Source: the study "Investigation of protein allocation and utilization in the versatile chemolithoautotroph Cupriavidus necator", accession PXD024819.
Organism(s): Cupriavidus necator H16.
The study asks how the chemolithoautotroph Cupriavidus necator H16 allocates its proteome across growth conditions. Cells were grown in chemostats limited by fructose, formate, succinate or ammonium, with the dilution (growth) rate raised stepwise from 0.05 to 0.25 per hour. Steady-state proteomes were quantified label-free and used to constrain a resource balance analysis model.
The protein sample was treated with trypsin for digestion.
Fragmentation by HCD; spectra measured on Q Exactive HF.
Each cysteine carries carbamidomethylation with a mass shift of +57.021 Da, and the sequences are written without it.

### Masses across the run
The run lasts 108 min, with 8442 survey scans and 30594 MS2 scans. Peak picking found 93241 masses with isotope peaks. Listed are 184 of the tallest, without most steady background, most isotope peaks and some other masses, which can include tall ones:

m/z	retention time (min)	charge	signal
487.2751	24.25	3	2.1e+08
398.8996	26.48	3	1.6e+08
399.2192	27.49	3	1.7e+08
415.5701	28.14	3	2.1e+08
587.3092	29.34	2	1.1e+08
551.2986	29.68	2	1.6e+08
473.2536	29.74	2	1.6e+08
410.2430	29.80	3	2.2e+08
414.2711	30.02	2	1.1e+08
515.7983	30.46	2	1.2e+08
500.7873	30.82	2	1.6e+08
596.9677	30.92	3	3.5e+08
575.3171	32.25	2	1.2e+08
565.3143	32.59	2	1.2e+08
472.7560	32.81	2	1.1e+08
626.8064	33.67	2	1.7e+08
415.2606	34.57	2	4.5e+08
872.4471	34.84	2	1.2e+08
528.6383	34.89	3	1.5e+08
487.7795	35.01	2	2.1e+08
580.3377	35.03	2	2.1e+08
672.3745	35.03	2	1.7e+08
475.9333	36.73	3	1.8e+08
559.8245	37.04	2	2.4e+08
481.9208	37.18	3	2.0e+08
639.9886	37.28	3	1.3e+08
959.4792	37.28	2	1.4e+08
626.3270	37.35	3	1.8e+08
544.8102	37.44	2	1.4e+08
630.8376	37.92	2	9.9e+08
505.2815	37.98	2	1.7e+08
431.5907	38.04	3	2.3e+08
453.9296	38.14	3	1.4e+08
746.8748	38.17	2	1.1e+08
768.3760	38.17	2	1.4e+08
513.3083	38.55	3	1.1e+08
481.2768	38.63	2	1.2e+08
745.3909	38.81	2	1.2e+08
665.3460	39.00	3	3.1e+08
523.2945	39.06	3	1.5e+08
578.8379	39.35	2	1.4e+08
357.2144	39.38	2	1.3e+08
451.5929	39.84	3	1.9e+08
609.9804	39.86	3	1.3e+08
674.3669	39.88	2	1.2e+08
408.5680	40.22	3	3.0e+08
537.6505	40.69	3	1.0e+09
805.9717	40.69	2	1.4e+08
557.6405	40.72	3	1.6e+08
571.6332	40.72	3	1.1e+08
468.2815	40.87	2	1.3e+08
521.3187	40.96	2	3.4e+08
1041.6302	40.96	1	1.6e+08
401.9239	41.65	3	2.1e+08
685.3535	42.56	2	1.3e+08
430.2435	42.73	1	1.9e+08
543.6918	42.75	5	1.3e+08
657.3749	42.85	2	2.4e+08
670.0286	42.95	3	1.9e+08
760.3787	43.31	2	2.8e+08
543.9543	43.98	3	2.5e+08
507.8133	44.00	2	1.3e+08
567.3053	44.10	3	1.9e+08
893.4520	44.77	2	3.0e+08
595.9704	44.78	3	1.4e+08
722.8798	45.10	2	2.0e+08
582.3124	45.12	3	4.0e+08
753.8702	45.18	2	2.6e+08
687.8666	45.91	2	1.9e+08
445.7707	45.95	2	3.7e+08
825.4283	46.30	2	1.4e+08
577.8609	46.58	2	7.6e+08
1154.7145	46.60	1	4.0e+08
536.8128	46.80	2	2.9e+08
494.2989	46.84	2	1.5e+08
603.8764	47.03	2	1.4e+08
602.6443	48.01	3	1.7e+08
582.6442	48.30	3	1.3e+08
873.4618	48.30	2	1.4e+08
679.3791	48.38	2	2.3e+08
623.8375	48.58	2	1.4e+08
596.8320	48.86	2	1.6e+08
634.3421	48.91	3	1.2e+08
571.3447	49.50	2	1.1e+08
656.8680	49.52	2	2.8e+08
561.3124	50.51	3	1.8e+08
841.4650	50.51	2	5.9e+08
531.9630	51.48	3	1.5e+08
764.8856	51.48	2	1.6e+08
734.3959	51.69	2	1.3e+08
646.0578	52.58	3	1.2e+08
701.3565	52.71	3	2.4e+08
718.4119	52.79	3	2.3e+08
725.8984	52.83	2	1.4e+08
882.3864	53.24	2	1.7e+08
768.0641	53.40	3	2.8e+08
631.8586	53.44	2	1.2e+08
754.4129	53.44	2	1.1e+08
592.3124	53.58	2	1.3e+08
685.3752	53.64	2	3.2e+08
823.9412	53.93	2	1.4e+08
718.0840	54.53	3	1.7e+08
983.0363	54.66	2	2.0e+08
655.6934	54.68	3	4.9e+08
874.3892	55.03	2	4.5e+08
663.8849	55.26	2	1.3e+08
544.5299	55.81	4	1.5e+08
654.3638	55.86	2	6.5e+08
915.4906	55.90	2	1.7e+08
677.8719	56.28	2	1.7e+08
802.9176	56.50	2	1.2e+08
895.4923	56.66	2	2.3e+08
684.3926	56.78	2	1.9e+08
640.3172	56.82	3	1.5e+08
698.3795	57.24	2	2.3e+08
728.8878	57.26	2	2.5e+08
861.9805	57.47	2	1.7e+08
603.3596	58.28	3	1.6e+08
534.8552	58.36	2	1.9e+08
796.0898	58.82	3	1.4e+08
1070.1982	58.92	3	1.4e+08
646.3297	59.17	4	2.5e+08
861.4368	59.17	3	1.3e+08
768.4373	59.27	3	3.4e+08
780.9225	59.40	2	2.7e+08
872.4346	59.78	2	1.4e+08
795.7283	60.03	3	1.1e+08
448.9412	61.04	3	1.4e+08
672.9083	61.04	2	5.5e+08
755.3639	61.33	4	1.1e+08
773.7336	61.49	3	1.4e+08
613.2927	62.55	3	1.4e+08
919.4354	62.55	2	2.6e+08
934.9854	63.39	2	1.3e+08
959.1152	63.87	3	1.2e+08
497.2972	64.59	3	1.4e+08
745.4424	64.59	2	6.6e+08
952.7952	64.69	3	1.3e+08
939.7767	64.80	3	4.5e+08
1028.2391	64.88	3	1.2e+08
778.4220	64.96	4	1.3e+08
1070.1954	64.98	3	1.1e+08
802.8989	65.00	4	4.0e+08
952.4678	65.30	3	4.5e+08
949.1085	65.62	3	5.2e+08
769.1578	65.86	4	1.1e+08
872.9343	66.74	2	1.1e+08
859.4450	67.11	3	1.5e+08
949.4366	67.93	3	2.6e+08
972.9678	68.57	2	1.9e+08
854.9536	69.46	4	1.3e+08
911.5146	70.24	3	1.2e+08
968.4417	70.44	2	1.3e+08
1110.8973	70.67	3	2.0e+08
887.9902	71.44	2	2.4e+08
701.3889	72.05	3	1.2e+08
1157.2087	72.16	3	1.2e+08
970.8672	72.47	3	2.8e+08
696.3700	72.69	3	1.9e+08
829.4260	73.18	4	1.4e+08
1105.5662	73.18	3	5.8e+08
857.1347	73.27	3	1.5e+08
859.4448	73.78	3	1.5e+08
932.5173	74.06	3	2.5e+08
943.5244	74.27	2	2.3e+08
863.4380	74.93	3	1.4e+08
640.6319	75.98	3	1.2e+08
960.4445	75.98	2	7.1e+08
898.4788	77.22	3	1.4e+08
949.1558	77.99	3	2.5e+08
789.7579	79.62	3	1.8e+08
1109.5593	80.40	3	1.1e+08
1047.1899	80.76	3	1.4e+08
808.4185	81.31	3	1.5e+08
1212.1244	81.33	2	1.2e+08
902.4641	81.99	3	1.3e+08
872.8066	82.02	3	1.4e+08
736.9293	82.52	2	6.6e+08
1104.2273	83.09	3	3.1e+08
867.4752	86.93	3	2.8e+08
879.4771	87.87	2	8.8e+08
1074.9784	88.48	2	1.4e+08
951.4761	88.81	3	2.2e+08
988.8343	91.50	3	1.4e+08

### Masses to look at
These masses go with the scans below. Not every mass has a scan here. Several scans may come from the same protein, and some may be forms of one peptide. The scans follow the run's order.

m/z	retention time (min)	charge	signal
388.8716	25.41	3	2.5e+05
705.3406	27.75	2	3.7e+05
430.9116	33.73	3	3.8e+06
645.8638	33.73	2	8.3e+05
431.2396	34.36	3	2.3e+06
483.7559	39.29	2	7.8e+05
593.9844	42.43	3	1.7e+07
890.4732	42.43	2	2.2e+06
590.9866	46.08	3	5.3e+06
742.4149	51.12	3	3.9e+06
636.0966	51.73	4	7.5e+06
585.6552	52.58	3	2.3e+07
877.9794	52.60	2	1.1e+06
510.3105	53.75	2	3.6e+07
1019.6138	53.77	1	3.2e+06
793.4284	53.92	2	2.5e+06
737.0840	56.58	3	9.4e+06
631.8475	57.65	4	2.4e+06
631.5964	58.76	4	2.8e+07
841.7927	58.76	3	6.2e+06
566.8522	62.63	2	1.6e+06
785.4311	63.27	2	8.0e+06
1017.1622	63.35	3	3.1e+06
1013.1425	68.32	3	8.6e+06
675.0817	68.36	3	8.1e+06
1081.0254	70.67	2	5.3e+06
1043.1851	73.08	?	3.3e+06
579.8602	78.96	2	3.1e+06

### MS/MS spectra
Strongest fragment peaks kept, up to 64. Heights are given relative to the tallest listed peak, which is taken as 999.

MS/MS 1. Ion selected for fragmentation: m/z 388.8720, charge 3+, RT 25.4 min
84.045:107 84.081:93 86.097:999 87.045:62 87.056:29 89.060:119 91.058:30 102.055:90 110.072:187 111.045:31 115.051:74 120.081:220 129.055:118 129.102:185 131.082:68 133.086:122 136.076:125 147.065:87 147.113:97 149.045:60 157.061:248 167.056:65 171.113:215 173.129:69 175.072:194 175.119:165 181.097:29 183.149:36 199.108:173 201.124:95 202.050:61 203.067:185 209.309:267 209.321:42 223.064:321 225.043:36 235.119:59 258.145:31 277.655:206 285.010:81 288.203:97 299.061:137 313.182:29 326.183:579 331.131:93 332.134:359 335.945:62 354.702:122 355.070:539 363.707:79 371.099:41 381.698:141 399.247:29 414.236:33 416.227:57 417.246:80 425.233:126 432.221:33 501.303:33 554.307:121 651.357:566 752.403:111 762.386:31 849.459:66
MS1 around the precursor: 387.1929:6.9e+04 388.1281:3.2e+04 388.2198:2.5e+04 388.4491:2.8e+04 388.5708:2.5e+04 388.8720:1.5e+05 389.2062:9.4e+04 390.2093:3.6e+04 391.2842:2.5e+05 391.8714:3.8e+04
Assignments: 175.119 y1 +R | 288.203 y2 +I | 417.246 y3 +E | 554.307 y4 +H | 277.655 y4^2+ | 651.357 y5 +P | 326.183 y5^2+ | 752.403 y6 +T | 849.459 y7 +P | 425.233 y7^2+ | 203.067 b2 +SD | 416.227 y7-18^2+ | 175.072 a2 | 171.113 internal PT-28 | 181.097 internal PT-18 | 199.108 internal PT | 235.119 internal PH | 84.045 immonium E-18 | 86.097 immonium L/I | 102.055 immonium E | 110.072 immonium H
Leading candidate: SDLPTPHEIR [99%]

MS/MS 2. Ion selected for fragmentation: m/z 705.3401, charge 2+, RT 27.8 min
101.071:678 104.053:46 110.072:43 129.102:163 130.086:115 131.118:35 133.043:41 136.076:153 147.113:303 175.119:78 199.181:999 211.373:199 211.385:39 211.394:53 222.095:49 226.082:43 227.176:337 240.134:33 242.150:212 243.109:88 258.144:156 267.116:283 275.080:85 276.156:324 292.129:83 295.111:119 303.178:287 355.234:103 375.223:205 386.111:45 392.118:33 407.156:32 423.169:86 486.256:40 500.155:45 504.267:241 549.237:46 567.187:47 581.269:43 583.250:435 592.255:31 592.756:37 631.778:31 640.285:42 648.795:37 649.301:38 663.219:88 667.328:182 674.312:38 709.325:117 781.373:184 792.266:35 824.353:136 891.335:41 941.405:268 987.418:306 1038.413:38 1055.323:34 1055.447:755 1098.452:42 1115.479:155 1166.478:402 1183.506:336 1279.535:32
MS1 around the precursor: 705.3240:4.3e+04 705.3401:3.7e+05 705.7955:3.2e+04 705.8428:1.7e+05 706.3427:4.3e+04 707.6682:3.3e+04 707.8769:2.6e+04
Assignments: 147.113 y1 +K | 276.156 y2 +E | 375.223 y3 +V | 504.267 y4 +E | 667.328 y5 +Y | 781.373 y6 +N | 941.405 y7 +C | 1055.447 y8 +N | 1183.506 y9 +Q | 592.255 y9^2+ | 648.795 y10^2+ +L | 227.176 b2 +LL | 355.234 b3 +Q | 129.102 y1-18 | 130.086 y1-17 | 258.144 y2-18 | 486.256 y4-18 | 1038.413 y8-17 | 1166.478 y9-17 | 583.250 y9-18^2+ | 640.285 y10-17^2+ | 199.181 a2 | 242.150 internal LQ | 243.109 internal QN | 275.080 internal NC | 407.156 internal NYE | 567.187 internal CNYE | 101.071 immonium Q | 133.043 immonium C(cam) | 136.076 immonium Y | 592.756 y9^2+ isotope | 649.301 y10^2+ isotope
Leading candidate: LLQNCNYEVEK [99%]

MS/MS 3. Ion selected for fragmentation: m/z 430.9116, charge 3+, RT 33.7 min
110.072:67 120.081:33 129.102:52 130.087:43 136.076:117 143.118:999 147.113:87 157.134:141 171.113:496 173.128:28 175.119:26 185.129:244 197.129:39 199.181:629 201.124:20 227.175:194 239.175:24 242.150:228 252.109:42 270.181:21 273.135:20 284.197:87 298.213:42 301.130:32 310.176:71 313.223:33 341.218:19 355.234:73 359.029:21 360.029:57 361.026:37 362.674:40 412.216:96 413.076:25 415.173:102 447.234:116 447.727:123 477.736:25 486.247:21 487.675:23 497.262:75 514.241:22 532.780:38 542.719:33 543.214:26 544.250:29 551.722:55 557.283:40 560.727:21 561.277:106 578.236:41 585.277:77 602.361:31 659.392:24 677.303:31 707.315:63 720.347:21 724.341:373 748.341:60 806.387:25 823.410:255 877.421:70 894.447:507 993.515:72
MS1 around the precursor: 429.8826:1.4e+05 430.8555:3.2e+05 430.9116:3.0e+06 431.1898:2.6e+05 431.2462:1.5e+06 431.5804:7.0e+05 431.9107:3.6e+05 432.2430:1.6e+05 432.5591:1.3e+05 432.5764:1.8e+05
Assignments: 147.113 y1 +K | 310.176 y2 +Y | 447.234 y3 +H | 561.277 y4 +N | 724.341 y5 +Y | 362.674 y5^2+ | 823.410 y6 +V | 894.447 y7 +A | 447.727 y7^2+ | 993.515 y8 +V | 497.262 y8^2+ | 532.780 y9^2+ +A | 227.175 b2 +IL | 298.213 b3 +A | 129.102 y1-18 | 130.087 y1-17 | 544.250 y4-17 | 707.315 y5-17 | 806.387 y6-17 | 877.421 y7-17 | 199.181 a2 | 143.118 internal AV-28 | 157.134 internal LA-28 | 171.113 internal AV | 185.129 internal LA | 242.150 internal AVA | 252.109 internal NH | 270.181 internal VAV | 273.135 internal HY-28 | 284.197 internal LAV | 301.130 internal HY | 341.218 internal AVAV | 355.234 internal LAVA | 415.173 internal YNH | 514.241 internal VYNH | 578.236 internal YNHY | 110.072 immonium H | 136.076 immonium Y
Leading candidate: ILAVAVYNHYK [99%]

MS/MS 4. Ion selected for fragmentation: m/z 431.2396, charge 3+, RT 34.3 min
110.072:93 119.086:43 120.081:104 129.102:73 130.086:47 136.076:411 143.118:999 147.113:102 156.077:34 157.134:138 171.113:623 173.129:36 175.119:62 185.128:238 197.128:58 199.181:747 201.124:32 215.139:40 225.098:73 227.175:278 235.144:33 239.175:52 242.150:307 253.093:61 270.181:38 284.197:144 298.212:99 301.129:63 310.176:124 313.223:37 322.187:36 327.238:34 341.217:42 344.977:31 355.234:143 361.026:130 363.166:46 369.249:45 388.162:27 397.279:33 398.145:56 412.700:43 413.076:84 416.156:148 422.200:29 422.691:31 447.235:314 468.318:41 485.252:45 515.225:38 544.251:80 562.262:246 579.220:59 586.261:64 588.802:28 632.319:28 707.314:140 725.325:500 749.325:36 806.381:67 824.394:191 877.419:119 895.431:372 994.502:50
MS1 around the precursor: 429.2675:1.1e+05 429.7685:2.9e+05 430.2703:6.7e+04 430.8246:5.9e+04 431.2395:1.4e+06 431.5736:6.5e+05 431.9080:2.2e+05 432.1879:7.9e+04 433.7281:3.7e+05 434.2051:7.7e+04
Against scan 3, the neutral mass is about 0.98 Da heavier. Shared peaks include scan 3's b2, b3, y1, y2 and y3. Moved by the same mass, divided by the ion's charge: that scan's y4 to 562.262, y5 to 725.325, y5^2+ to 363.166, y6 to 824.394, y7 to 895.431.
Assignments: 147.113 y1 +K | 310.176 y2 +Y | 447.235 y3 +H | 562.262 y4 +N[+0.9840] | 725.325 y5 +Y | 363.166 y5^2+ | 824.394 y6 +V | 412.700 y6^2+ | 895.431 y7 +A | 994.502 y8 +V | 227.175 b2 +IL | 298.212 b3 +A | 397.279 b4 +V | 468.318 b5 +A | 129.102 y1-18 | 130.086 y1-17 | 544.251 y4-18 | 199.181 a2 | 143.118 internal AV-28 | 157.134 internal LA-28 | 171.113 internal AV | 185.128 internal LA | 225.098 internal N[+0.9840]H-28 | 242.150 internal AVA | 253.093 internal N[+0.9840]H | 270.181 internal VAV | 284.197 internal LAV | 301.129 internal HY | 341.217 internal AVAV | 355.234 internal LAVA | 416.156 internal YN[+0.9840]H | 515.225 internal VYN[+0.9840]H | 579.220 internal YN[+0.9840]HY | 110.072 immonium H | 136.076 immonium Y
Leading candidate: ILAVAVYN[+0.9840]HYK [99%]

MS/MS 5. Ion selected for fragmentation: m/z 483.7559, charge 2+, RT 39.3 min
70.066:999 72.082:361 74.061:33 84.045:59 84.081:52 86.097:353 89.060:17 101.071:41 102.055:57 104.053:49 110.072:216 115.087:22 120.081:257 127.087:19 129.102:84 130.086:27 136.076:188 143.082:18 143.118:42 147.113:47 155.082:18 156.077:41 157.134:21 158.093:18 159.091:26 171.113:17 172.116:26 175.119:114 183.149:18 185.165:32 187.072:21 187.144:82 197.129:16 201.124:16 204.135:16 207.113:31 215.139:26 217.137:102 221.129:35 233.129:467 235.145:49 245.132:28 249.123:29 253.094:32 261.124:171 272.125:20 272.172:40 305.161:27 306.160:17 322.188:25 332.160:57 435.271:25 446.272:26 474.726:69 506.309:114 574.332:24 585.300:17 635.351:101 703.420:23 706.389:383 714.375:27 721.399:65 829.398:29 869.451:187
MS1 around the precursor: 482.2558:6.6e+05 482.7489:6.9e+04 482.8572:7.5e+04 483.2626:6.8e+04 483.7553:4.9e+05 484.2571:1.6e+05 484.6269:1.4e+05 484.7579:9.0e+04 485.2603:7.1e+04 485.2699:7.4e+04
Assignments: 175.119 y1 +R | 322.188 y2 +F | 435.271 y3 +L | 506.309 y4 +A | 635.351 y5 +E | 706.389 y6 +A | 869.451 y7 +Y | 261.124 b2 +PY | 332.160 b3 +A | 158.093 y1-17 | 305.161 y2-17 | 233.129 a2 | 272.125 internal AEA | 70.066 immonium P | 84.045 immonium E-18 | 86.097 immonium L/I | 102.055 immonium E | 120.081 immonium F | 136.076 immonium Y
Leading candidate: PYAEALFR [99%]

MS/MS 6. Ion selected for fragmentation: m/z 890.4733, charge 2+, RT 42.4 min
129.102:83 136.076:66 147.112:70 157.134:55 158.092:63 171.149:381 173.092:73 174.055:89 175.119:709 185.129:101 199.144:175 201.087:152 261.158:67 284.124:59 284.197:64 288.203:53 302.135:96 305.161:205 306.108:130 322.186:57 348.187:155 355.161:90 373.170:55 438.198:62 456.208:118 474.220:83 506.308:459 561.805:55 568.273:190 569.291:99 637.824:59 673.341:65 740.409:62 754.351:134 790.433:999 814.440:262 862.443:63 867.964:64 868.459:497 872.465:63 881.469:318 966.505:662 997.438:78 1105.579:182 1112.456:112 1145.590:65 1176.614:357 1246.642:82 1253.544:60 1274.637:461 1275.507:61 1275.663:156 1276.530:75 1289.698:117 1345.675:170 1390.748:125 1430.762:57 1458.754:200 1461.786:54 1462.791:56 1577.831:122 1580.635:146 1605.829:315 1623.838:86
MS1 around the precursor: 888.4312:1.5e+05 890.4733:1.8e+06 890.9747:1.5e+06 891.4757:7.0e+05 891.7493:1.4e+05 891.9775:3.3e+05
Against scan 5, this peptide measures about 813.43 Da heavier. Recurring here: scan 5's y1, y2 and y4. Moved by the same mass: scan 5's b3 to 1145.590 (b11 here).
Assignments: 175.119 y1 +R | 322.186 y2 +F | 506.308 y4 +AL | 966.505 y8 | 561.805 y9^2+ +R | 790.433 y14^2+ | 201.087 b2 +AE | 302.135 b3 +T | 373.170 b4 +A | 474.220 b5 +T | 814.440 b8 +IAR | 1145.590 b11 +PYA | 1274.637 b12 +E | 637.824 b12^2+ | 1345.675 b13 +A | 673.341 b13^2+ | 1458.754 b14 +L | 1605.829 b15 +F | 158.092 y1-17 | 305.161 y2-17 | 1105.579 y9-17 | 1176.614 y10-17 | 1289.698 y11-17 | 1390.748 y12-17 | 1461.786 y13-17 | 284.124 b3-18 | 355.161 b4-18 | 456.208 b5-18 | 569.291 b6-18 | 173.092 a2 | 1246.642 a12 | 1430.762 a14 | 1577.831 a15 | 881.469 precursor-18^2+ | 157.134 internal IA-28 | 185.129 internal IA | 261.158 internal LF | 136.076 immonium Y | 1462.791 y13-17 isotope
Leading candidate: AETATIARPYAEALFR [99%]

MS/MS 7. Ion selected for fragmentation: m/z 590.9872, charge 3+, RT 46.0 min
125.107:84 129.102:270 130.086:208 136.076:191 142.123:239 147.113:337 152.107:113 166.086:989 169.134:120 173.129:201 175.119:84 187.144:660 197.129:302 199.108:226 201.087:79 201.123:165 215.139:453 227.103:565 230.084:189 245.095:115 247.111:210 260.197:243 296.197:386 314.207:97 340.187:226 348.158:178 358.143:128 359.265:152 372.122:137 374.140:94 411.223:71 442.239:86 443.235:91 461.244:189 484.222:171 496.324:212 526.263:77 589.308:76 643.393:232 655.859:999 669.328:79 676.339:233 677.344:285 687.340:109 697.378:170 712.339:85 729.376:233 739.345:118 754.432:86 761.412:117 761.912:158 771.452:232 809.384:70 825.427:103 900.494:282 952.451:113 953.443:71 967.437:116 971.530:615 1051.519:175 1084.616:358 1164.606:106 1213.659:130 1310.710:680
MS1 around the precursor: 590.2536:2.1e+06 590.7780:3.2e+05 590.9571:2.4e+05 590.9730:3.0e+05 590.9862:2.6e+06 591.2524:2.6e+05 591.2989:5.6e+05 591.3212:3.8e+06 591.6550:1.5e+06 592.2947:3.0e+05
Assignments: 147.113 y1 +K | 260.197 y2 +L | 359.265 y3 +V | 496.324 y4 +H | 643.393 y5 +F | 771.452 y6 +Q | 900.494 y7 +E | 971.530 y8 +A | 1084.616 y9 +I | 1213.659 y10 +E | 1310.710 y11 +P | 655.859 y11^2+ | 729.376 y12^2+ +M[+15.9949] | 215.139 b2 +LT | 314.207 b3 +V | 461.244 b4 +M[+15.9949] | 687.340 b6 +PE | 129.102 y1-18 | 130.086 y1-17 | 754.432 y6-17 | 442.239 y7-17^2+ | 697.378 y12-64^2+ | 197.129 b2-18 | 296.197 b3-18 | 443.235 b4-18 | 669.328 b6-18 | 187.144 a2 | 173.129 internal TV-28 | 199.108 internal PE-28 | 201.087 internal AE | 201.123 internal TV | 227.103 internal PE | 245.095 internal M[+15.9949]P | 247.111 internal VM[+15.9949] | 340.187 internal PEI | 348.158 internal TVM[+15.9949] | 374.140 internal M[+15.9949]PE | 411.223 internal PEIA
Leading candidate: LTVM[+15.9949]PEIAEQFHVLK [99%]

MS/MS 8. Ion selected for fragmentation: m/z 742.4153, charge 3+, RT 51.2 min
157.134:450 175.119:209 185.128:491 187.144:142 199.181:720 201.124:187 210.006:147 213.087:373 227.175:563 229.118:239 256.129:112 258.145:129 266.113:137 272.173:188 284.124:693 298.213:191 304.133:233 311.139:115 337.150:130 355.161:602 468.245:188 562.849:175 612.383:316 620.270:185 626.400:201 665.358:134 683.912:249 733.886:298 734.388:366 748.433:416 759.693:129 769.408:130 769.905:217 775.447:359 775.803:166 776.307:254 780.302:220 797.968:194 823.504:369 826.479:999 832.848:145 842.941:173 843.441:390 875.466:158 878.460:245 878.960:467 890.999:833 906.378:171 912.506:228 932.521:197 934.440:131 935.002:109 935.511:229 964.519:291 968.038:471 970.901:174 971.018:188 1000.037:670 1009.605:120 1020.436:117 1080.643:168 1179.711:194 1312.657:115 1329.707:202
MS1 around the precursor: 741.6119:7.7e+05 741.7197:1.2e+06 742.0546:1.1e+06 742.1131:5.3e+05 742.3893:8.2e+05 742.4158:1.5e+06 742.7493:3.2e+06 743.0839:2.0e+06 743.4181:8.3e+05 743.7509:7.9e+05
Assignments: 175.119 y1 +R | 562.849 y11^2+ | 683.912 y13^2+ +LE | 748.433 y14^2+ +E | 797.968 y15^2+ +V | 826.479 y16^2+ +G | 890.999 y17^2+ +E | 964.519 y18^2+ +M[+15.9949] | 1000.037 y19^2+ +A | 227.175 b2 +LL | 298.213 b3 +A | 612.383 y6-18 | 932.521 y18-64^2+ | 968.038 y19-64^2+ | 199.181 a2
Leading candidate: LLAM[+15.9949]EGVELEIRPGALSAIAR [99%]

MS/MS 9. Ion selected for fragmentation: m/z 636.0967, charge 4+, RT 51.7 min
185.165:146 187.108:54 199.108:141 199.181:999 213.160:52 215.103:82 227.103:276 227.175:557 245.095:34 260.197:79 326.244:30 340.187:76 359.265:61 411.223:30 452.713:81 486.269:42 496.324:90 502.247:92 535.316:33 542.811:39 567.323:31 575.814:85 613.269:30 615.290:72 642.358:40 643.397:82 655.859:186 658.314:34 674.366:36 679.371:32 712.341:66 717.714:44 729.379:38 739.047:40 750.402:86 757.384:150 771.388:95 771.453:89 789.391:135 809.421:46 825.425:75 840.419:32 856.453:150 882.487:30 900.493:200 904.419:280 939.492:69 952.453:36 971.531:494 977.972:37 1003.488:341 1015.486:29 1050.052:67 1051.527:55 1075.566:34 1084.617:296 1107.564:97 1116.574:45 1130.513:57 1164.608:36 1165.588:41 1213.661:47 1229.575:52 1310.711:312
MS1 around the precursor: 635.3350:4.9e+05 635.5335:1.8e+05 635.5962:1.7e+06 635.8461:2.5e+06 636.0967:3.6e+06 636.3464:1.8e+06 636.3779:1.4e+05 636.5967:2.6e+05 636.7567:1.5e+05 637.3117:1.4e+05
Assignments: 260.197 y2 +LK | 359.265 y3 +V | 496.324 y4 +H | 643.397 y5 +F | 771.453 y6 +Q | 900.493 y7 +E | 971.531 y8 +A | 486.269 y8^2+ | 1084.617 y9 +I | 542.811 y9^2+ | 1213.661 y10 +E | 1310.711 y11 +P | 655.859 y11^2+ | 729.379 y12^2+ +M[+15.9949] | 1050.052 y18^2+ | 1107.564 y19^2+ +D | 227.175 b2 +LL | 326.244 b3 +V | 1075.566 y19-64^2+ | 199.181 a2 | 185.165 internal LV-28 | 187.108 internal VD-28 | 199.108 internal PE-28 | 213.160 internal LV | 215.103 internal VD | 227.103 internal PE | 245.095 internal M[+15.9949]P | 340.187 internal PEI | 411.223 internal PEIA
Leading candidate: LLVDN[+0.9840]GRLTVM[+15.9949]PEIAEQFHVLK at M+2 [90%]

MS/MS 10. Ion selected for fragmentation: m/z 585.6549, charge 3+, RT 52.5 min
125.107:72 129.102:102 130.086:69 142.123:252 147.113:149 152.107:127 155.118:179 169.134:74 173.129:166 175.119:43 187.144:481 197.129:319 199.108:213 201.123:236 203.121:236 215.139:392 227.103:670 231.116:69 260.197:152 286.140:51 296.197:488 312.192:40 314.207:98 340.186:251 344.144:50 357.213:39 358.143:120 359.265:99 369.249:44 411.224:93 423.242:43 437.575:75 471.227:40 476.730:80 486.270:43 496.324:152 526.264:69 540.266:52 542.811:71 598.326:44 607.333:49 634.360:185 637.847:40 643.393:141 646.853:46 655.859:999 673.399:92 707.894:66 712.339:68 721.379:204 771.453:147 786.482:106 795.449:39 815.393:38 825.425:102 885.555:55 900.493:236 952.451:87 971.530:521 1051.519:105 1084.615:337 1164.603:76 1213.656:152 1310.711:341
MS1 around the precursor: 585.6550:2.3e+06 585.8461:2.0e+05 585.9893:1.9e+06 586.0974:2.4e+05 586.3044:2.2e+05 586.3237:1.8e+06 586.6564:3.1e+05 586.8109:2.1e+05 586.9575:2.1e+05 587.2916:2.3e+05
Compared with scan 7, this peptide measures about 16.00 Da lighter. The peaks in common include scan 7's y5, y6, y7, y8, y9, y10, y11 and y11^2+. Moved by the same mass, divided by the ion's charge: that scan's y12^2+ to 721.379.
Assignments: 147.113 y1 +K | 260.197 y2 +L | 359.265 y3 +V | 496.324 y4 +H | 643.393 y5 +F | 771.453 y6 +Q | 900.493 y7 +E | 971.530 y8 +A | 486.270 y8^2+ | 1084.615 y9 +I | 542.811 y9^2+ | 1213.656 y10 +E | 607.333 y10^2+ | 1310.711 y11 +P | 655.859 y11^2+ | 721.379 y12^2+ +M | 215.139 b2 +LT | 314.207 b3 +V | 129.102 y1-18 | 130.086 y1-17 | 598.326 y10-18^2+ | 646.853 y11-18^2+ | 197.129 b2-18 | 296.197 b3-18 | 187.144 a2 | 173.129 internal TV-28 | 199.108 internal PE-28 | 201.123 internal TV | 203.121 internal VM-28 | 227.103 internal PE | 231.116 internal VM | 340.186 internal PEI | 358.143 internal MPE | 411.224 internal PEIA | 471.227 internal MPEI | 540.266 internal PEIAE
Leading candidate: LTVMPEIAEQFHVLK [99%]

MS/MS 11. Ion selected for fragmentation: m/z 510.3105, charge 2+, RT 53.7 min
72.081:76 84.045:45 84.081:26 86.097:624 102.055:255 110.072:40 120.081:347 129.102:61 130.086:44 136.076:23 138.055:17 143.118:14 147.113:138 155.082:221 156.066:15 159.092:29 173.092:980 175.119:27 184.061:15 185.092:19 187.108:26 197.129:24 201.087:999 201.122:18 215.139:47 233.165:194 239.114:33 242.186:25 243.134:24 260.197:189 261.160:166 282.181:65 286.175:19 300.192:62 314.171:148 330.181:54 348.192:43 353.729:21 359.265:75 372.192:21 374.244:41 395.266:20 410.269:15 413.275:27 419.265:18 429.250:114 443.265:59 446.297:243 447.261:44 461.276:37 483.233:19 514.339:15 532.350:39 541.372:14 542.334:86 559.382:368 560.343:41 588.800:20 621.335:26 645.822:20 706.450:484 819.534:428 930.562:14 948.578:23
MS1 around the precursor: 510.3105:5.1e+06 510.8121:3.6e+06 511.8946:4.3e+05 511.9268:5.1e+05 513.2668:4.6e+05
Assignments: 147.113 y1 +K | 260.197 y2 +L | 359.265 y3 +V | 446.297 y4 +S | 559.382 y5 +L | 706.450 y6 +F | 353.729 y6^2+ | 819.534 y7 +L | 410.269 y7^2+ | 948.578 y8 +E | 201.087 b2 +AE | 314.171 b3 +L | 129.102 y1-18 | 130.086 y1-17 | 242.186 y2-18 | 215.139 y4-17^2+ | 541.372 y5-18 | 930.562 y8-18 | 173.092 a2 | 286.175 a3 | 187.108 internal SV | 201.122 internal LS | 233.165 internal LF-28 | 243.134 internal EL | 261.160 internal LF | 282.181 internal LSV-18 | 300.192 internal LSV | 330.181 internal FLS-18 | 348.192 internal FLS | 374.244 internal LFL | 413.275 internal LSVL | 447.261 internal FLSV | 461.276 internal LFLS | 72.081 immonium V | 84.045 immonium E-18 | 84.081 immonium K-17 | 86.097 immonium L/I | 102.055 immonium E | 120.081 immonium F
Leading candidate: AELFLSVLK [99%]

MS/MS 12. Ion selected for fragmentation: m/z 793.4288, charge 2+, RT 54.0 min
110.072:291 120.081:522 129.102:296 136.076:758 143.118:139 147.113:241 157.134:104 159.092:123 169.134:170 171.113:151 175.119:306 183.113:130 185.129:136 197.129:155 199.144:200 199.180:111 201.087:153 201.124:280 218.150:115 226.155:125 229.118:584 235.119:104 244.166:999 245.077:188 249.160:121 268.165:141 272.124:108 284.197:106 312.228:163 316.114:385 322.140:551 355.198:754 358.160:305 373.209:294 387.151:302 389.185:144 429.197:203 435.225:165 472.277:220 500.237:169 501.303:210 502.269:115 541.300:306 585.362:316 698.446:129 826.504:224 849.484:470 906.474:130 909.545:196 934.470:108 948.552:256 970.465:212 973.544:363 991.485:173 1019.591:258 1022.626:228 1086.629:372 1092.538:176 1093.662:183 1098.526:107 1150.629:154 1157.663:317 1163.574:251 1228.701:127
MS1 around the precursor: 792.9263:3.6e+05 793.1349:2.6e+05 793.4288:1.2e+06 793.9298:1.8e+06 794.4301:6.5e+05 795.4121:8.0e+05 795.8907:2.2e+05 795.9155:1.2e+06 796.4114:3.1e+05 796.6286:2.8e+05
Assignments: 147.113 y1 +K | 244.166 y2 +P | 373.209 y3 +E | 472.277 y4 +V | 585.362 y5 +L | 698.446 y6 +I | 826.504 y7 +Q | 973.544 y8 +M[+15.9949] | 1086.629 y9 +L | 1157.663 y10 +A | 1228.701 y11 +A | 229.118 b2 +LD | 358.160 b3 +E | 429.197 b4 +A | 500.237 b5 +A | 129.102 y1-18 | 226.155 y2-18 | 355.198 y3-18 | 909.545 y8-64 | 1022.626 y9-64 | 1093.662 y10-64 | 201.124 a2 | 272.124 internal EAA | 316.114 internal DEA | 387.151 internal DEAA | 389.185 internal LM[+15.9949]Q | 502.269 internal LM[+15.9949]QI
Leading candidate: LDEAALM[+15.9949]QILVEPK [99%]
Another precursor seems to contribute: SAYLMAVGGAAYLVAK (2+, m/z 792.93): 218.150 y2 | 322.140 b3 | 435.225 b4 | 849.484 y9 | 948.552 y10 | 1019.591 y11 | 1150.629 y12

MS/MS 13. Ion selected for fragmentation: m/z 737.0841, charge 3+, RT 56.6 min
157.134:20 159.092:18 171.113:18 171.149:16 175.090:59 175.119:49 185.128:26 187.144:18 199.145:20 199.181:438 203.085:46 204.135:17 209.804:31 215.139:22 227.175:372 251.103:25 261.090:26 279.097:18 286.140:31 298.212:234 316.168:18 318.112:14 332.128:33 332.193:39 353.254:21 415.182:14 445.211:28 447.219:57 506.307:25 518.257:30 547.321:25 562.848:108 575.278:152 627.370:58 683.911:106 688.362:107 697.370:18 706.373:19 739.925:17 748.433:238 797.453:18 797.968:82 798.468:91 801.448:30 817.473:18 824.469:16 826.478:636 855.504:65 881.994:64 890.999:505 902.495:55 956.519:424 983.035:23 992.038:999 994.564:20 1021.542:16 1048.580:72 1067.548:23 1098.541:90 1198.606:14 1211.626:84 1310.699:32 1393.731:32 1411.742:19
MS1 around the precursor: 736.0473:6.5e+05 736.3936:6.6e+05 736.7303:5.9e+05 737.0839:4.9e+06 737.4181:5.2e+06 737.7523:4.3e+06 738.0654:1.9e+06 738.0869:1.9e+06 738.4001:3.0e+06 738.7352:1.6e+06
Against scan 8, the neutral mass is about 15.99 Da lighter. Recurring here: scan 8's b3, y1, y11^2+, y13^2+, y14^2+, y15^2+, y16^2+ and y17^2+. Shifted by that mass, divided by the ion's charge: scan 8's y19^2+ to 992.038.
Assignments: 175.119 y1 +R | 855.504 y9 | 506.307 y10^2+ +R | 562.848 y11^2+ +I | 627.370 y12^2+ +E | 683.911 y13^2+ +L | 748.433 y14^2+ +E | 797.968 y15^2+ +V | 826.478 y16^2+ +G | 890.999 y17^2+ +E | 992.038 y19^2+ +AM | 1048.580 y20^2+ +L | 227.175 b2 +LL | 298.212 b3 +A | 956.519 b9 | 739.925 y14-17^2+ | 817.473 y16-18^2+ | 881.994 y17-18^2+ | 983.035 y19-18^2+ | 1067.548 b10-18 | 199.181 a2 | 157.134 internal LA-28 | 175.090 internal AM-28 | 185.128 internal LA | 203.085 internal AM | 261.090 internal ME | 286.140 internal EGV | 316.168 internal LAM | 318.112 internal MEG | 332.128 internal AME | 415.182 internal EGVE | 445.211 internal LAME | 798.468 y15^2+ isotope
Leading candidate: LLAMEGVELEIRPGALSAIAR [99%]

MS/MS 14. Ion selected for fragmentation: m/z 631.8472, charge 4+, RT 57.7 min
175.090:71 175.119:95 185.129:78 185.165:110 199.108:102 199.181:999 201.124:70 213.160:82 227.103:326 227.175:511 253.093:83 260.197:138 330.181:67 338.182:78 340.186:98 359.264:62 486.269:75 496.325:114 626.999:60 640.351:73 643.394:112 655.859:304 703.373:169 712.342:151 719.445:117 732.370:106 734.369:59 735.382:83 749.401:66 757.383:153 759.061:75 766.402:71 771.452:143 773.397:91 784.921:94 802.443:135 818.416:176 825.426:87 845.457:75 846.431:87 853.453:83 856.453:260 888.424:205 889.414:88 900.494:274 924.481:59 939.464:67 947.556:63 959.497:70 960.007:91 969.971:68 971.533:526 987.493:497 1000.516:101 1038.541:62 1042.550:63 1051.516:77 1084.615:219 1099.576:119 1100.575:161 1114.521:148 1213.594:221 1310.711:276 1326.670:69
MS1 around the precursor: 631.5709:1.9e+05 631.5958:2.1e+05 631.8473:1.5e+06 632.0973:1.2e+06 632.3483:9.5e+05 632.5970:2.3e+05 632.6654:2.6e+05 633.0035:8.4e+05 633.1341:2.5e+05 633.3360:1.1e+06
Assignments: 260.197 y2 +LK | 359.264 y3 +V | 496.325 y4 +H | 643.394 y5 +F | 771.452 y6 +Q | 900.494 y7 +E | 971.533 y8 +A | 486.269 y8^2+ | 1084.615 y9 +I | 1099.576 y19^2+ | 766.402 y20^3+ +V | 227.175 b2 +LL | 1310.711 b12 | 655.859 b12^2+ | 199.181 a2 | 185.129 internal IA | 185.165 internal LV-28 | 199.108 internal PE-28 | 201.124 internal TV | 213.160 internal LV | 227.103 internal PE | 340.186 internal PEI
Leading candidate: LLVDN[+0.9840]GRLTVMPEIAEQFHVLK at M+1 [90%]

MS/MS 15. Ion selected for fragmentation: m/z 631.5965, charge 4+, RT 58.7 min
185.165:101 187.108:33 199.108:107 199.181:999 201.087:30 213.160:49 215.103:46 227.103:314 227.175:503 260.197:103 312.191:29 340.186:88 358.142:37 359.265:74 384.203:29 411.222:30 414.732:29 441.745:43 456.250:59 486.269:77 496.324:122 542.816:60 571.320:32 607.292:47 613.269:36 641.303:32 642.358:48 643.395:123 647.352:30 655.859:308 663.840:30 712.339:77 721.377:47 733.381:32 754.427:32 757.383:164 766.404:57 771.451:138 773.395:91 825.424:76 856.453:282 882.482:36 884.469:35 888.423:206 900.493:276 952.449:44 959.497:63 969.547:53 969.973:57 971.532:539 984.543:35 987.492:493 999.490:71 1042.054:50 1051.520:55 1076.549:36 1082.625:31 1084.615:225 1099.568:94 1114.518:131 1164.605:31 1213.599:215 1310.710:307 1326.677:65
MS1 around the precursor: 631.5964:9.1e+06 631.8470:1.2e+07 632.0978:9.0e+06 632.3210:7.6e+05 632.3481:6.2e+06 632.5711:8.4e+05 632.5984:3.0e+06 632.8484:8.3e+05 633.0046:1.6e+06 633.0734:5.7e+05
Against scan 10, the neutral mass is about 768.41 Da heavier. Shared peaks include that scan's y5, y6, y7, y8, y8^2+, y9, y9^2+ and y12^2+. Shifted by that mass: that scan's b3 to 1082.625 (b10 here).
Assignments: 260.197 y2 +LK | 359.265 y3 +V | 496.324 y4 +H | 643.395 y5 +F | 771.451 y6 +Q | 900.493 y7 +E | 971.532 y8 +A | 486.269 y8^2+ | 1084.615 y9 +I | 542.816 y9^2+ | 721.377 y12^2+ +MPE | 984.543 y17^2+ | 1042.054 y18^2+ +N[+0.9840] | 1099.568 y19^2+ +D | 733.381 y19^3+ | 766.404 y20^3+ +V | 227.175 b2 +LL | 1082.625 b10 | 1310.710 b12 +MP | 655.859 b12^2+ | 754.427 y6-17 | 882.482 y7-18 | 441.745 y7-18^2+ | 647.352 b12-17^2+ | 199.181 a2 | 185.165 internal LV-28 | 187.108 internal VD-28 | 199.108 internal PE-28 | 201.087 internal AE | 213.160 internal LV | 215.103 internal VD | 227.103 internal PE | 340.186 internal PEI | 358.142 internal MPE | 384.203 internal FHV | 411.222 internal PEIA
Leading candidate: LLVDN[+0.9840]GRLTVMPEIAEQFHVLK [95%]

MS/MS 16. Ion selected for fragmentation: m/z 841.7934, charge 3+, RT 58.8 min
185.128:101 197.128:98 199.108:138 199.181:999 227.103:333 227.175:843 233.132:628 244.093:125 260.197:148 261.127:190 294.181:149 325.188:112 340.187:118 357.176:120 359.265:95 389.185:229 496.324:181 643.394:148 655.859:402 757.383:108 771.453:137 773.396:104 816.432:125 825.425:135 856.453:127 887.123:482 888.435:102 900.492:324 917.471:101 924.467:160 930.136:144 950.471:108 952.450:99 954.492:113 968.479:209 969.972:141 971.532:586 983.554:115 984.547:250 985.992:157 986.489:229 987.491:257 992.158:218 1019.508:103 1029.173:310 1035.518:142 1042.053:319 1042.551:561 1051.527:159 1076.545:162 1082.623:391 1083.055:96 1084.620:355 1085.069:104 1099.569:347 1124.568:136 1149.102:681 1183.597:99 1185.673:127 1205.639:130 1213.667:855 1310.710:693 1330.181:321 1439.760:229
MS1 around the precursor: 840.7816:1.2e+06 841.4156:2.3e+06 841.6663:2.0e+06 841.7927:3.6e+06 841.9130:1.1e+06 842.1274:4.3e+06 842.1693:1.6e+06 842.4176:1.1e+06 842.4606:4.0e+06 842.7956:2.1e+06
Same neutral mass as scan 15, at another charge and at about the same time. Recurring here: that scan's y5, y6, y7, y8, y9, y17^2+, y18^2+ and y19^2+.
Assignments: 260.197 y2 +LK | 359.265 y3 +V | 496.324 y4 +H | 643.394 y5 +F | 771.453 y6 +Q | 900.492 y7 +E | 971.532 y8 +A | 1084.620 y9 +I | 984.547 y17^2+ | 1042.053 y18^2+ +N[+0.9840] | 1099.569 y19^2+ +D | 1149.102 y20^2+ +V | 1205.639 y21^2+ +L | 227.175 b2 +LL | 983.554 b9 | 1082.623 b10 +V | 1213.667 b11 +M | 1310.710 b12 +P | 655.859 b12^2+ | 1439.760 b13 +E | 1083.055 b19^2+ | 199.181 a2 | 1185.673 a11 | 185.128 internal IA | 199.108 internal PE-28 | 227.103 internal PE | 340.187 internal PEI | 1042.551 y18^2+ isotope
Leading candidate: LLVDN[+0.9840]GRLTVMPEIAEQFHVLK [98%]

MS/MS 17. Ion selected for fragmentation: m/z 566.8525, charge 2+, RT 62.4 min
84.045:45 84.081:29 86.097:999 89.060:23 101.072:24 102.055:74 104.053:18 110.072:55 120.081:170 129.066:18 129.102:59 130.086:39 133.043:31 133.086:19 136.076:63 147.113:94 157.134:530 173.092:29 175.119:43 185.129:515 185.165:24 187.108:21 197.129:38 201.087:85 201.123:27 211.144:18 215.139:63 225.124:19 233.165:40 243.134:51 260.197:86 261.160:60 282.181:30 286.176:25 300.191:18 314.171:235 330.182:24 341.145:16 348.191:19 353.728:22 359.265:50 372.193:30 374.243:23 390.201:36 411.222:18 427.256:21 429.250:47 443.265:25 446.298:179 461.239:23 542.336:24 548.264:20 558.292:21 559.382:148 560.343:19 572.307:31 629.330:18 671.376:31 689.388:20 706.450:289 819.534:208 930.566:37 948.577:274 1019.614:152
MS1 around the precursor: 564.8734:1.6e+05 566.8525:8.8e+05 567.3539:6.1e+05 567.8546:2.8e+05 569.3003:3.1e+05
Compared with scan 11, this peptide measures about 113.08 Da heavier. Shared peaks include scan 11's y2, y3, y4, y5, y6, y6^2+, y7 and y8. Moved by the same mass: scan 11's b2 to 314.171 (b3 here), b3 to 427.256 (b4 here).
Assignments: 147.113 y1 +K | 260.197 y2 +L | 359.265 y3 +V | 446.298 y4 +S | 559.382 y5 +L | 706.450 y6 +F | 353.728 y6^2+ | 819.534 y7 +L | 948.577 y8 +E | 1019.614 y9 +A | 185.129 b2 +LA | 314.171 b3 +E | 427.256 b4 +L | 129.102 y1-18 | 130.086 y1-17 | 930.566 y8-18 | 157.134 a2 | 286.176 a3 | 173.092 internal AE-28 | 187.108 internal SV | 201.087 internal AE | 201.123 internal LS | 215.139 internal EL-28 | 225.124 internal EL-18 | 233.165 internal LF-28 | 243.134 internal EL | 261.160 internal LF | 282.181 internal LSV-18 | 300.191 internal LSV | 330.182 internal FLS-18 | 348.191 internal FLS | 372.193 internal ELF-18 | 374.243 internal LFL | 390.201 internal ELF | 461.239 internal AELF | 84.045 immonium E-18 | 84.081 immonium K-17 | 86.097 immonium L/I | 102.055 immonium E | 120.081 immonium F
Leading candidate: LAELFLSVLK [99%]

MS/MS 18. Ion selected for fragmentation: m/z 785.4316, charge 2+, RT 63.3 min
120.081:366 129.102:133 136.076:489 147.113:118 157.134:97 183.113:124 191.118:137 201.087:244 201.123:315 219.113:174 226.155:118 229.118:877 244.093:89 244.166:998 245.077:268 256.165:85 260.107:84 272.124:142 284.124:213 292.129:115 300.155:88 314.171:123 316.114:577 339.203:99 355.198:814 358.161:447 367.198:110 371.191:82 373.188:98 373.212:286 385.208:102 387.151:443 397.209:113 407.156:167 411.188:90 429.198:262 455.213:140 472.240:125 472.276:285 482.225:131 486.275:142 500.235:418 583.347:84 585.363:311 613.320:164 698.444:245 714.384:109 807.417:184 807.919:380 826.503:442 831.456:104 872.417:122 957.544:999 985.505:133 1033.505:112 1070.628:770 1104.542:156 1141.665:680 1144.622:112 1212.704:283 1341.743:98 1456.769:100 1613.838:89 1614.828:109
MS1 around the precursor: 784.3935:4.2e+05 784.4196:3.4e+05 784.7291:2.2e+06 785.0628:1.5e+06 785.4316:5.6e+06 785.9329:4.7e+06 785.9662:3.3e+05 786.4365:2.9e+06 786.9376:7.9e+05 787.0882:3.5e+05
Relative to scan 12, this peptide measures about 15.99 Da lighter. Shared peaks include scan 12's b5, y1, y2, y3, y4, y5, y6 and y7. Moved by the same mass: that scan's y8 to 957.544, y9 to 1070.628, y10 to 1141.665, y11 to 1212.704.
Assignments: 147.113 y1 +K | 244.166 y2 +P | 373.212 y3 +E | 472.276 y4 +V | 585.363 y5 +L | 698.444 y6 +I | 826.503 y7 +Q | 957.544 y8 +M | 1070.628 y9 +L | 1141.665 y10 +A | 1212.704 y11 +A | 1341.743 y12 +E | 1456.769 y13 +D | 229.118 b2 +LD | 358.161 b3 +E | 429.198 b4 +A | 500.235 b5 +A | 613.320 b6 +L | 872.417 b8 +MQ | 985.505 b9 +I | 129.102 y1-18 | 226.155 y2-18 | 355.198 y3-18 | 411.188 b4-18 | 482.225 b5-18 | 201.123 a2 | 472.240 a5 | 201.087 internal EA | 245.077 internal DE | 256.165 internal AAL | 260.107 internal MQ | 272.124 internal EAA | 316.114 internal DEA | 373.188 internal LMQ | 385.208 internal EAAL | 387.151 internal DEAA | 486.275 internal LMQI
Leading candidate: LDEAALMQILVEPK [99%]

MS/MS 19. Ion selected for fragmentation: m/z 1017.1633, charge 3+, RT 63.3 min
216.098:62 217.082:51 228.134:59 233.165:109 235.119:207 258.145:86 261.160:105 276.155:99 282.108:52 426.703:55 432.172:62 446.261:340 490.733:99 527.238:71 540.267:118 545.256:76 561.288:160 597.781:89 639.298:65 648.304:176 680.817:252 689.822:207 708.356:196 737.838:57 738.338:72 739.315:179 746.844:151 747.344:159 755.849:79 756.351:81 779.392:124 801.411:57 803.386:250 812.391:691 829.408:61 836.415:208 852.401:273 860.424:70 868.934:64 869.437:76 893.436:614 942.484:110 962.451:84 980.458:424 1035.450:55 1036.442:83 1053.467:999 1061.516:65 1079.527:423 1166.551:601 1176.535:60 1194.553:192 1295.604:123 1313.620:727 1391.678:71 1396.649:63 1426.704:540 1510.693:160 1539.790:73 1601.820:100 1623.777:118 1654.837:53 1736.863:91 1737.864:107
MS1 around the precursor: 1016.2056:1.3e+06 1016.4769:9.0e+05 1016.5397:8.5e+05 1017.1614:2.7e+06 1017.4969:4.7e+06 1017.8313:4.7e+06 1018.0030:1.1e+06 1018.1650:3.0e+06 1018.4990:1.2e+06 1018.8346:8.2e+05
Assignments: 276.155 y2 +EK | 446.261 y4 +GL | 561.288 y5 +D | 708.356 y6 +F | 779.392 y7 +A | 836.415 y8 +G | 893.436 y9 +G | 1053.467 y10 +C | 527.238 y10^2+ | 1166.551 y11 +I | 1313.620 y12 +F | 1426.704 y13 +L | 1539.790 y14 +I | 235.119 b2 +HP | 739.315 b6 | 852.401 b7 +L | 426.703 b7^2+ | 980.458 b8 +Q | 490.733 b8^2+ | 1079.527 b9 +V | 540.267 b9^2+ | 1194.553 b10 +D | 597.781 b10^2+ | 1295.604 b11 +T | 648.304 b11^2+ | 1396.649 b12 +T | 1510.693 b13 +N | 755.849 b13^2+ | 1623.777 b14 +I | 812.391 b14^2+ | 1736.863 b15 +L | 868.934 b15^2+ | 258.145 y2-18 | 1035.450 y10-18 | 1036.442 y10-17 | 1737.864 y16-17 | 869.437 y16-17^2+ | 962.451 b8-18 | 1061.516 b9-18 | 1176.535 b10-18 | 639.298 b11-18^2+ | 689.822 b12-18^2+ | 746.844 b13-18^2+ | 747.344 b13-17^2+ | 803.386 b14-18^2+ | 860.424 b15-17^2+ | 216.098 internal TN | 217.082 internal DT | 228.134 internal QV | 233.165 internal FL-28 | 261.160 internal FL | 432.172 internal DTTN | 756.351 b13^2+ isotope
Leading candidate: HPNQDFLQVDTTNILFICGGAFDGLEK [99%]

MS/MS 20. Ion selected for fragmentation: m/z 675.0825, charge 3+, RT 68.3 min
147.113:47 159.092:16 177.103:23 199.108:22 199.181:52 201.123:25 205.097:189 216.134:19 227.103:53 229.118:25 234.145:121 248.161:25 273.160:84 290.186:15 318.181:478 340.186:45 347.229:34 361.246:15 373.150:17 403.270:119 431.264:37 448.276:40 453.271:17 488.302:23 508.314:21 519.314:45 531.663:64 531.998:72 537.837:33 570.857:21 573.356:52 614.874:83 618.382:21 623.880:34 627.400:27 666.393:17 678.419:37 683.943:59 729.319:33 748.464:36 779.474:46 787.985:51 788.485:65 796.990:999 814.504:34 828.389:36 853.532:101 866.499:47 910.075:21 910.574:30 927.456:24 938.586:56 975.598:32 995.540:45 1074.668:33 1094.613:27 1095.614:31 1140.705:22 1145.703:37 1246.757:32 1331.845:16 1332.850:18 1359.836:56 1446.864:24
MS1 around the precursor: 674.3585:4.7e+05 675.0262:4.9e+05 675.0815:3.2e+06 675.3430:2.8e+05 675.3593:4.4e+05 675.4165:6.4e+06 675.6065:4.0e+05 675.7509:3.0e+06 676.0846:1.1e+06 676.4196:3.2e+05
Assignments: 147.113 y1 +K | 234.145 y2 +S | 347.229 y3 +L | 448.276 y4 +T | 519.314 y5 +A | 618.382 y6 +V | 814.504 y8 +PV | 1140.705 y11 +GRL | 570.857 y11^2+ | 627.400 y12^2+ +I | 683.943 y13^2+ +L | 748.464 y14^2+ +E | 796.990 y15^2+ +P | 853.532 y16^2+ +I | 910.075 y17^2+ +L | 938.586 y18^2+ +G | 205.097 b2 +FG | 318.181 b3 +L | 431.264 b4 +I | 788.485 b15^2+ | 216.134 y2-18 | 787.985 y15-18^2+ | 779.474 b15-18^2+ | 177.103 a2 | 290.186 a3 | 403.270 a4 | 199.108 internal PE-28 | 201.123 internal LS | 227.103 internal PE | 340.186 internal IPE | 453.271 internal LIPE | 666.393 internal PELIGR | 910.574 y17^2+ isotope
Leading candidate: FGLIPELIGRLPVVATLSK [99%]
Another precursor seems to contribute: WGEIGADVVVESTGIFLTK (3+, m/z 674.36): 248.161 y2 | 361.246 y3 | 373.150 b3 | 508.314 y4 | 678.419 y6 | 729.319 b7 | 828.389 b8 | 866.499 y8 | 927.456 b9 | 995.540 y9 | 1094.613 y10

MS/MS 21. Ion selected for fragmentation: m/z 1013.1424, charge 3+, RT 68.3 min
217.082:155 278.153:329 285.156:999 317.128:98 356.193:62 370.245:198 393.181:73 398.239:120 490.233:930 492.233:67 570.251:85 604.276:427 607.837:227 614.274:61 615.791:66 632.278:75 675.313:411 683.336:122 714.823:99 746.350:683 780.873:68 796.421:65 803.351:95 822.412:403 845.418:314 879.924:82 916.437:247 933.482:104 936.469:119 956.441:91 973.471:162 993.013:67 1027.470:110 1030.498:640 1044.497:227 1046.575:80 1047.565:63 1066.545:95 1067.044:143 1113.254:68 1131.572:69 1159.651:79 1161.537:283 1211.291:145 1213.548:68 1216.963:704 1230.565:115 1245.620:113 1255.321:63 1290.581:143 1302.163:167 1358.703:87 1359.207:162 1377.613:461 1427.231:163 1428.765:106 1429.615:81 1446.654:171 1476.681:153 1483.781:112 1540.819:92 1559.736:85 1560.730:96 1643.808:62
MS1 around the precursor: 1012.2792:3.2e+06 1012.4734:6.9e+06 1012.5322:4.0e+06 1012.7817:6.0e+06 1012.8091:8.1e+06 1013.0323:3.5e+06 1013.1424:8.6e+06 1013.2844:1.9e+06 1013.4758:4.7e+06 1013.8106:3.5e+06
Assignments: 278.153 y2 +MK | 393.181 y3 +D | 490.233 y4 +P | 604.276 y5 +N | 675.313 y6 +A | 746.350 y7 +A | 845.418 y8 +V | 1030.498 y10 +GQ | 1161.537 y11 +M | 1290.581 y12 +E | 1377.613 y13 +S | 1476.681 y14 +V | 803.351 b9 | 916.437 b10 +L | 1044.497 b12 +GA | 1230.565 b13 +W | 1446.654 b15 +SE | 1559.736 b16 +L | 614.274 b7-18 | 1027.470 b12-17 | 1213.548 b13-17 | 1429.615 b15-17 | 217.082 internal SE | 285.156 internal GNL | 317.128 internal MGQ | 356.193 internal AGNL | 1560.730 b16 isotope
Leading candidate: VASESSAGNLGAWSELVSEMGQVAANPDMK at M+2 [99%]

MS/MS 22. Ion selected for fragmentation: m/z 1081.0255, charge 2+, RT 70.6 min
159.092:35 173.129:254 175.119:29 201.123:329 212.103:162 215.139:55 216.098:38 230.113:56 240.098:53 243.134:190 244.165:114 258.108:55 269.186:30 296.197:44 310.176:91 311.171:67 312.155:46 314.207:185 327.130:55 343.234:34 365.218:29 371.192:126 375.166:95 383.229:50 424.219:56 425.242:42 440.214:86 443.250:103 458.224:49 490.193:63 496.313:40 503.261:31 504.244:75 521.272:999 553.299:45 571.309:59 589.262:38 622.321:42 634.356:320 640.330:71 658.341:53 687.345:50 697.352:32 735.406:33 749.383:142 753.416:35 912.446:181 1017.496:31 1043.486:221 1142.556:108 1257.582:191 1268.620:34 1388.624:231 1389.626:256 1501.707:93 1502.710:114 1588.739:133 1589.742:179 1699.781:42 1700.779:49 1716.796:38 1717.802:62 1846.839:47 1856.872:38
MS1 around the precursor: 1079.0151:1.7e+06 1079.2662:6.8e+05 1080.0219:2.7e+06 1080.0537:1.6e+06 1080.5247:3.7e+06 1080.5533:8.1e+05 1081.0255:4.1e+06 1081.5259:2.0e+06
Assignments: 310.176 y2 +YK | 424.219 y3 +N | 521.272 y4 +P | 634.356 y5 +L | 749.383 y6 +D | 912.446 y7 +Y | 1043.486 y8 +M | 1142.556 y9 +V | 1257.582 y10 +D | 1388.624 y11 +M | 1501.707 y12 +L | 1588.739 y13 +S | 1716.796 y14 +Q | 201.123 b2 +SI | 314.207 b3 +L | 443.250 b4 +E | 571.309 b5 +Q | 658.341 b6 +S | 1017.496 b9 +LMD | 503.261 y4-18 | 504.244 y4-17 | 1699.781 y14-17 | 296.197 b3-18 | 425.242 b4-18 | 553.299 b5-18 | 640.330 b6-18 | 753.416 b7-18 | 173.129 a2 | 212.103 internal PN | 215.139 internal LE-28 | 216.098 internal QS | 230.113 internal EQ-28 | 240.098 internal EQ-18 | 243.134 internal LE | 258.108 internal EQ | 371.192 internal LEQ | 375.166 internal PNY | 440.214 internal DLPN | 458.224 internal LEQS | 1389.626 y11 isotope | 1502.710 y12 isotope | 1589.742 y13 isotope | 1700.779 y14-17 isotope | 1717.802 y14 isotope
Leading candidate: SILEQSLMDVMYDLPNYK at M+2 [99%]

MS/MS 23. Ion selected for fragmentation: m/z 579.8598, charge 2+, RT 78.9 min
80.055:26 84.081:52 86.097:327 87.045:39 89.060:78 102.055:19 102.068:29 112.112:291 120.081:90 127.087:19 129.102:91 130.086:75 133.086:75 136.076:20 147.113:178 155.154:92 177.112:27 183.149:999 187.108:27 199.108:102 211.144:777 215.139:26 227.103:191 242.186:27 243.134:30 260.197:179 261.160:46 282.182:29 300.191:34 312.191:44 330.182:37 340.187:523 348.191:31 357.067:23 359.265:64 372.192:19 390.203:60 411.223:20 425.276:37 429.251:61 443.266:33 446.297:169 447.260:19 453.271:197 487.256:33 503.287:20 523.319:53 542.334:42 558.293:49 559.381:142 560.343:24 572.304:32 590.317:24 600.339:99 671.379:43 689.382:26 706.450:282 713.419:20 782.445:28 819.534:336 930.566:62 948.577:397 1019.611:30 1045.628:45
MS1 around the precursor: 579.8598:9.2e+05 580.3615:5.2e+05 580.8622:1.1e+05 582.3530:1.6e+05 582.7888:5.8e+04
Relative to scan 17, the neutral mass is about 26.01 Da heavier. Recurring here: that scan's y2, y3, y4, y5, y6, y7, y8 and y9. Shifted by that mass: that scan's b2 to 211.144, b3 to 340.187, b4 to 453.271.
Assignments: 147.113 y1 +K | 260.197 y2 +L | 359.265 y3 +V | 446.297 y4 +S | 559.381 y5 +L | 706.450 y6 +F | 819.534 y7 +L | 948.577 y8 +E | 1019.611 y9 +A | 211.144 b2 +[+26.0157]-LA | 340.187 b3 +E | 453.271 b4 +L | 600.339 b5 +F | 713.419 b6 +L | 129.102 y1-18 | 130.086 y1-17 | 242.186 y2-18 | 930.566 y8-18 | 782.445 b7-18 | 112.112 a1 | 183.149 a2 | 312.191 a3 | 425.276 a4 | 187.108 internal SV | 215.139 internal EL-28 | 243.134 internal EL | 261.160 internal LF | 282.182 internal LSV-18 | 300.191 internal LSV | 330.182 internal FLS-18 | 348.191 internal FLS | 372.192 internal ELF-18 | 390.203 internal ELF | 447.260 internal FLSV | 503.287 internal ELFL | 84.081 immonium K-17 | 86.097 immonium L/I | 102.055 immonium E | 120.081 immonium F
Leading candidate: [+26.0157]-LAELFLSVLK [65%]

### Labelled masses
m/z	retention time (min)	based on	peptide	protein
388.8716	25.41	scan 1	SDLPTPHEIR	clpX
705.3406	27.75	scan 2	LLQNCNYEVEK	clpX
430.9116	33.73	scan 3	ILAVAVYNHYK	clpX
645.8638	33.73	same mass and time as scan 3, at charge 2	ILAVAVYNHYK	clpX
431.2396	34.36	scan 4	ILAVAVYN[+0.9840]HYK	clpX
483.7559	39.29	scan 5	PYAEALFR	atpH
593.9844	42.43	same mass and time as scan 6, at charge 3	AETATIARPYAEALFR	atpH
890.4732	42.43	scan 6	AETATIARPYAEALFR	atpH
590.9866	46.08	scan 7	LTVM[+15.9949]PEIAEQFHVLK	atpH
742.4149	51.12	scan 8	LLAM[+15.9949]EGVELEIRPGALSAIAR	clpX
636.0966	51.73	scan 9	LLVDN[+0.9840]GRLTVM[+15.9949]PEIAEQFHVLK at M+2	atpH
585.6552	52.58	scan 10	LTVMPEIAEQFHVLK	atpH
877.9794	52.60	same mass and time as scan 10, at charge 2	LTVMPEIAEQFHVLK	atpH
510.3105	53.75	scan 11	AELFLSVLK	atpH
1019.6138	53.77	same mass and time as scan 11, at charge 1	AELFLSVLK	atpH
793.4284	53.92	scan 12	LDEAALM[+15.9949]QILVEPK	clpX
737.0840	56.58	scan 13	LLAMEGVELEIRPGALSAIAR	clpX
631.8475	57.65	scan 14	LLVDN[+0.9840]GRLTVMPEIAEQFHVLK at M+1	atpH
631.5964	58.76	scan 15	LLVDN[+0.9840]GRLTVMPEIAEQFHVLK	atpH
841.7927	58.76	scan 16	LLVDN[+0.9840]GRLTVMPEIAEQFHVLK	atpH
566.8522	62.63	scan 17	LAELFLSVLK	atpH
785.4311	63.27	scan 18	LDEAALMQILVEPK	clpX
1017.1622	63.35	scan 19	HPNQDFLQVDTTNILFICGGAFDGLEK	clpX
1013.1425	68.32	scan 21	VASESSAGNLGAWSELVSEMGQVAANPDMK at M+2	atpH
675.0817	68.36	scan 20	FGLIPELIGRLPVVATLSK	clpX
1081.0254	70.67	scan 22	SILEQSLMDVMYDLPNYK at M+2	clpX
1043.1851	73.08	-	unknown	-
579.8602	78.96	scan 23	[+26.0157]-LAELFLSVLK (uncertain)	atpH, if the peptide is right

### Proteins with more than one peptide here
- Scans 1, 2, 3, 4, 8, 12, 13, 18, 19, 20 and 22: 8 peptides of ATP-dependent Clp protease ATP-binding subunit ClpX (clpX, Q0KBK3). These scans cover residues 65-74, 90-100, 168-178, 233-259, 299-331, 341-361 and 375-392 of its 425 residues.
- Scans 5, 6, 7, 9, 10, 11, 14, 15, 16, 17 and 21: 7 peptides of ATP synthase subunit delta (atpH, Q0K5M4). These scans cover residues 2-47, 60-69 and 82-103 of its 180 residues. Scan 23 may belong here too.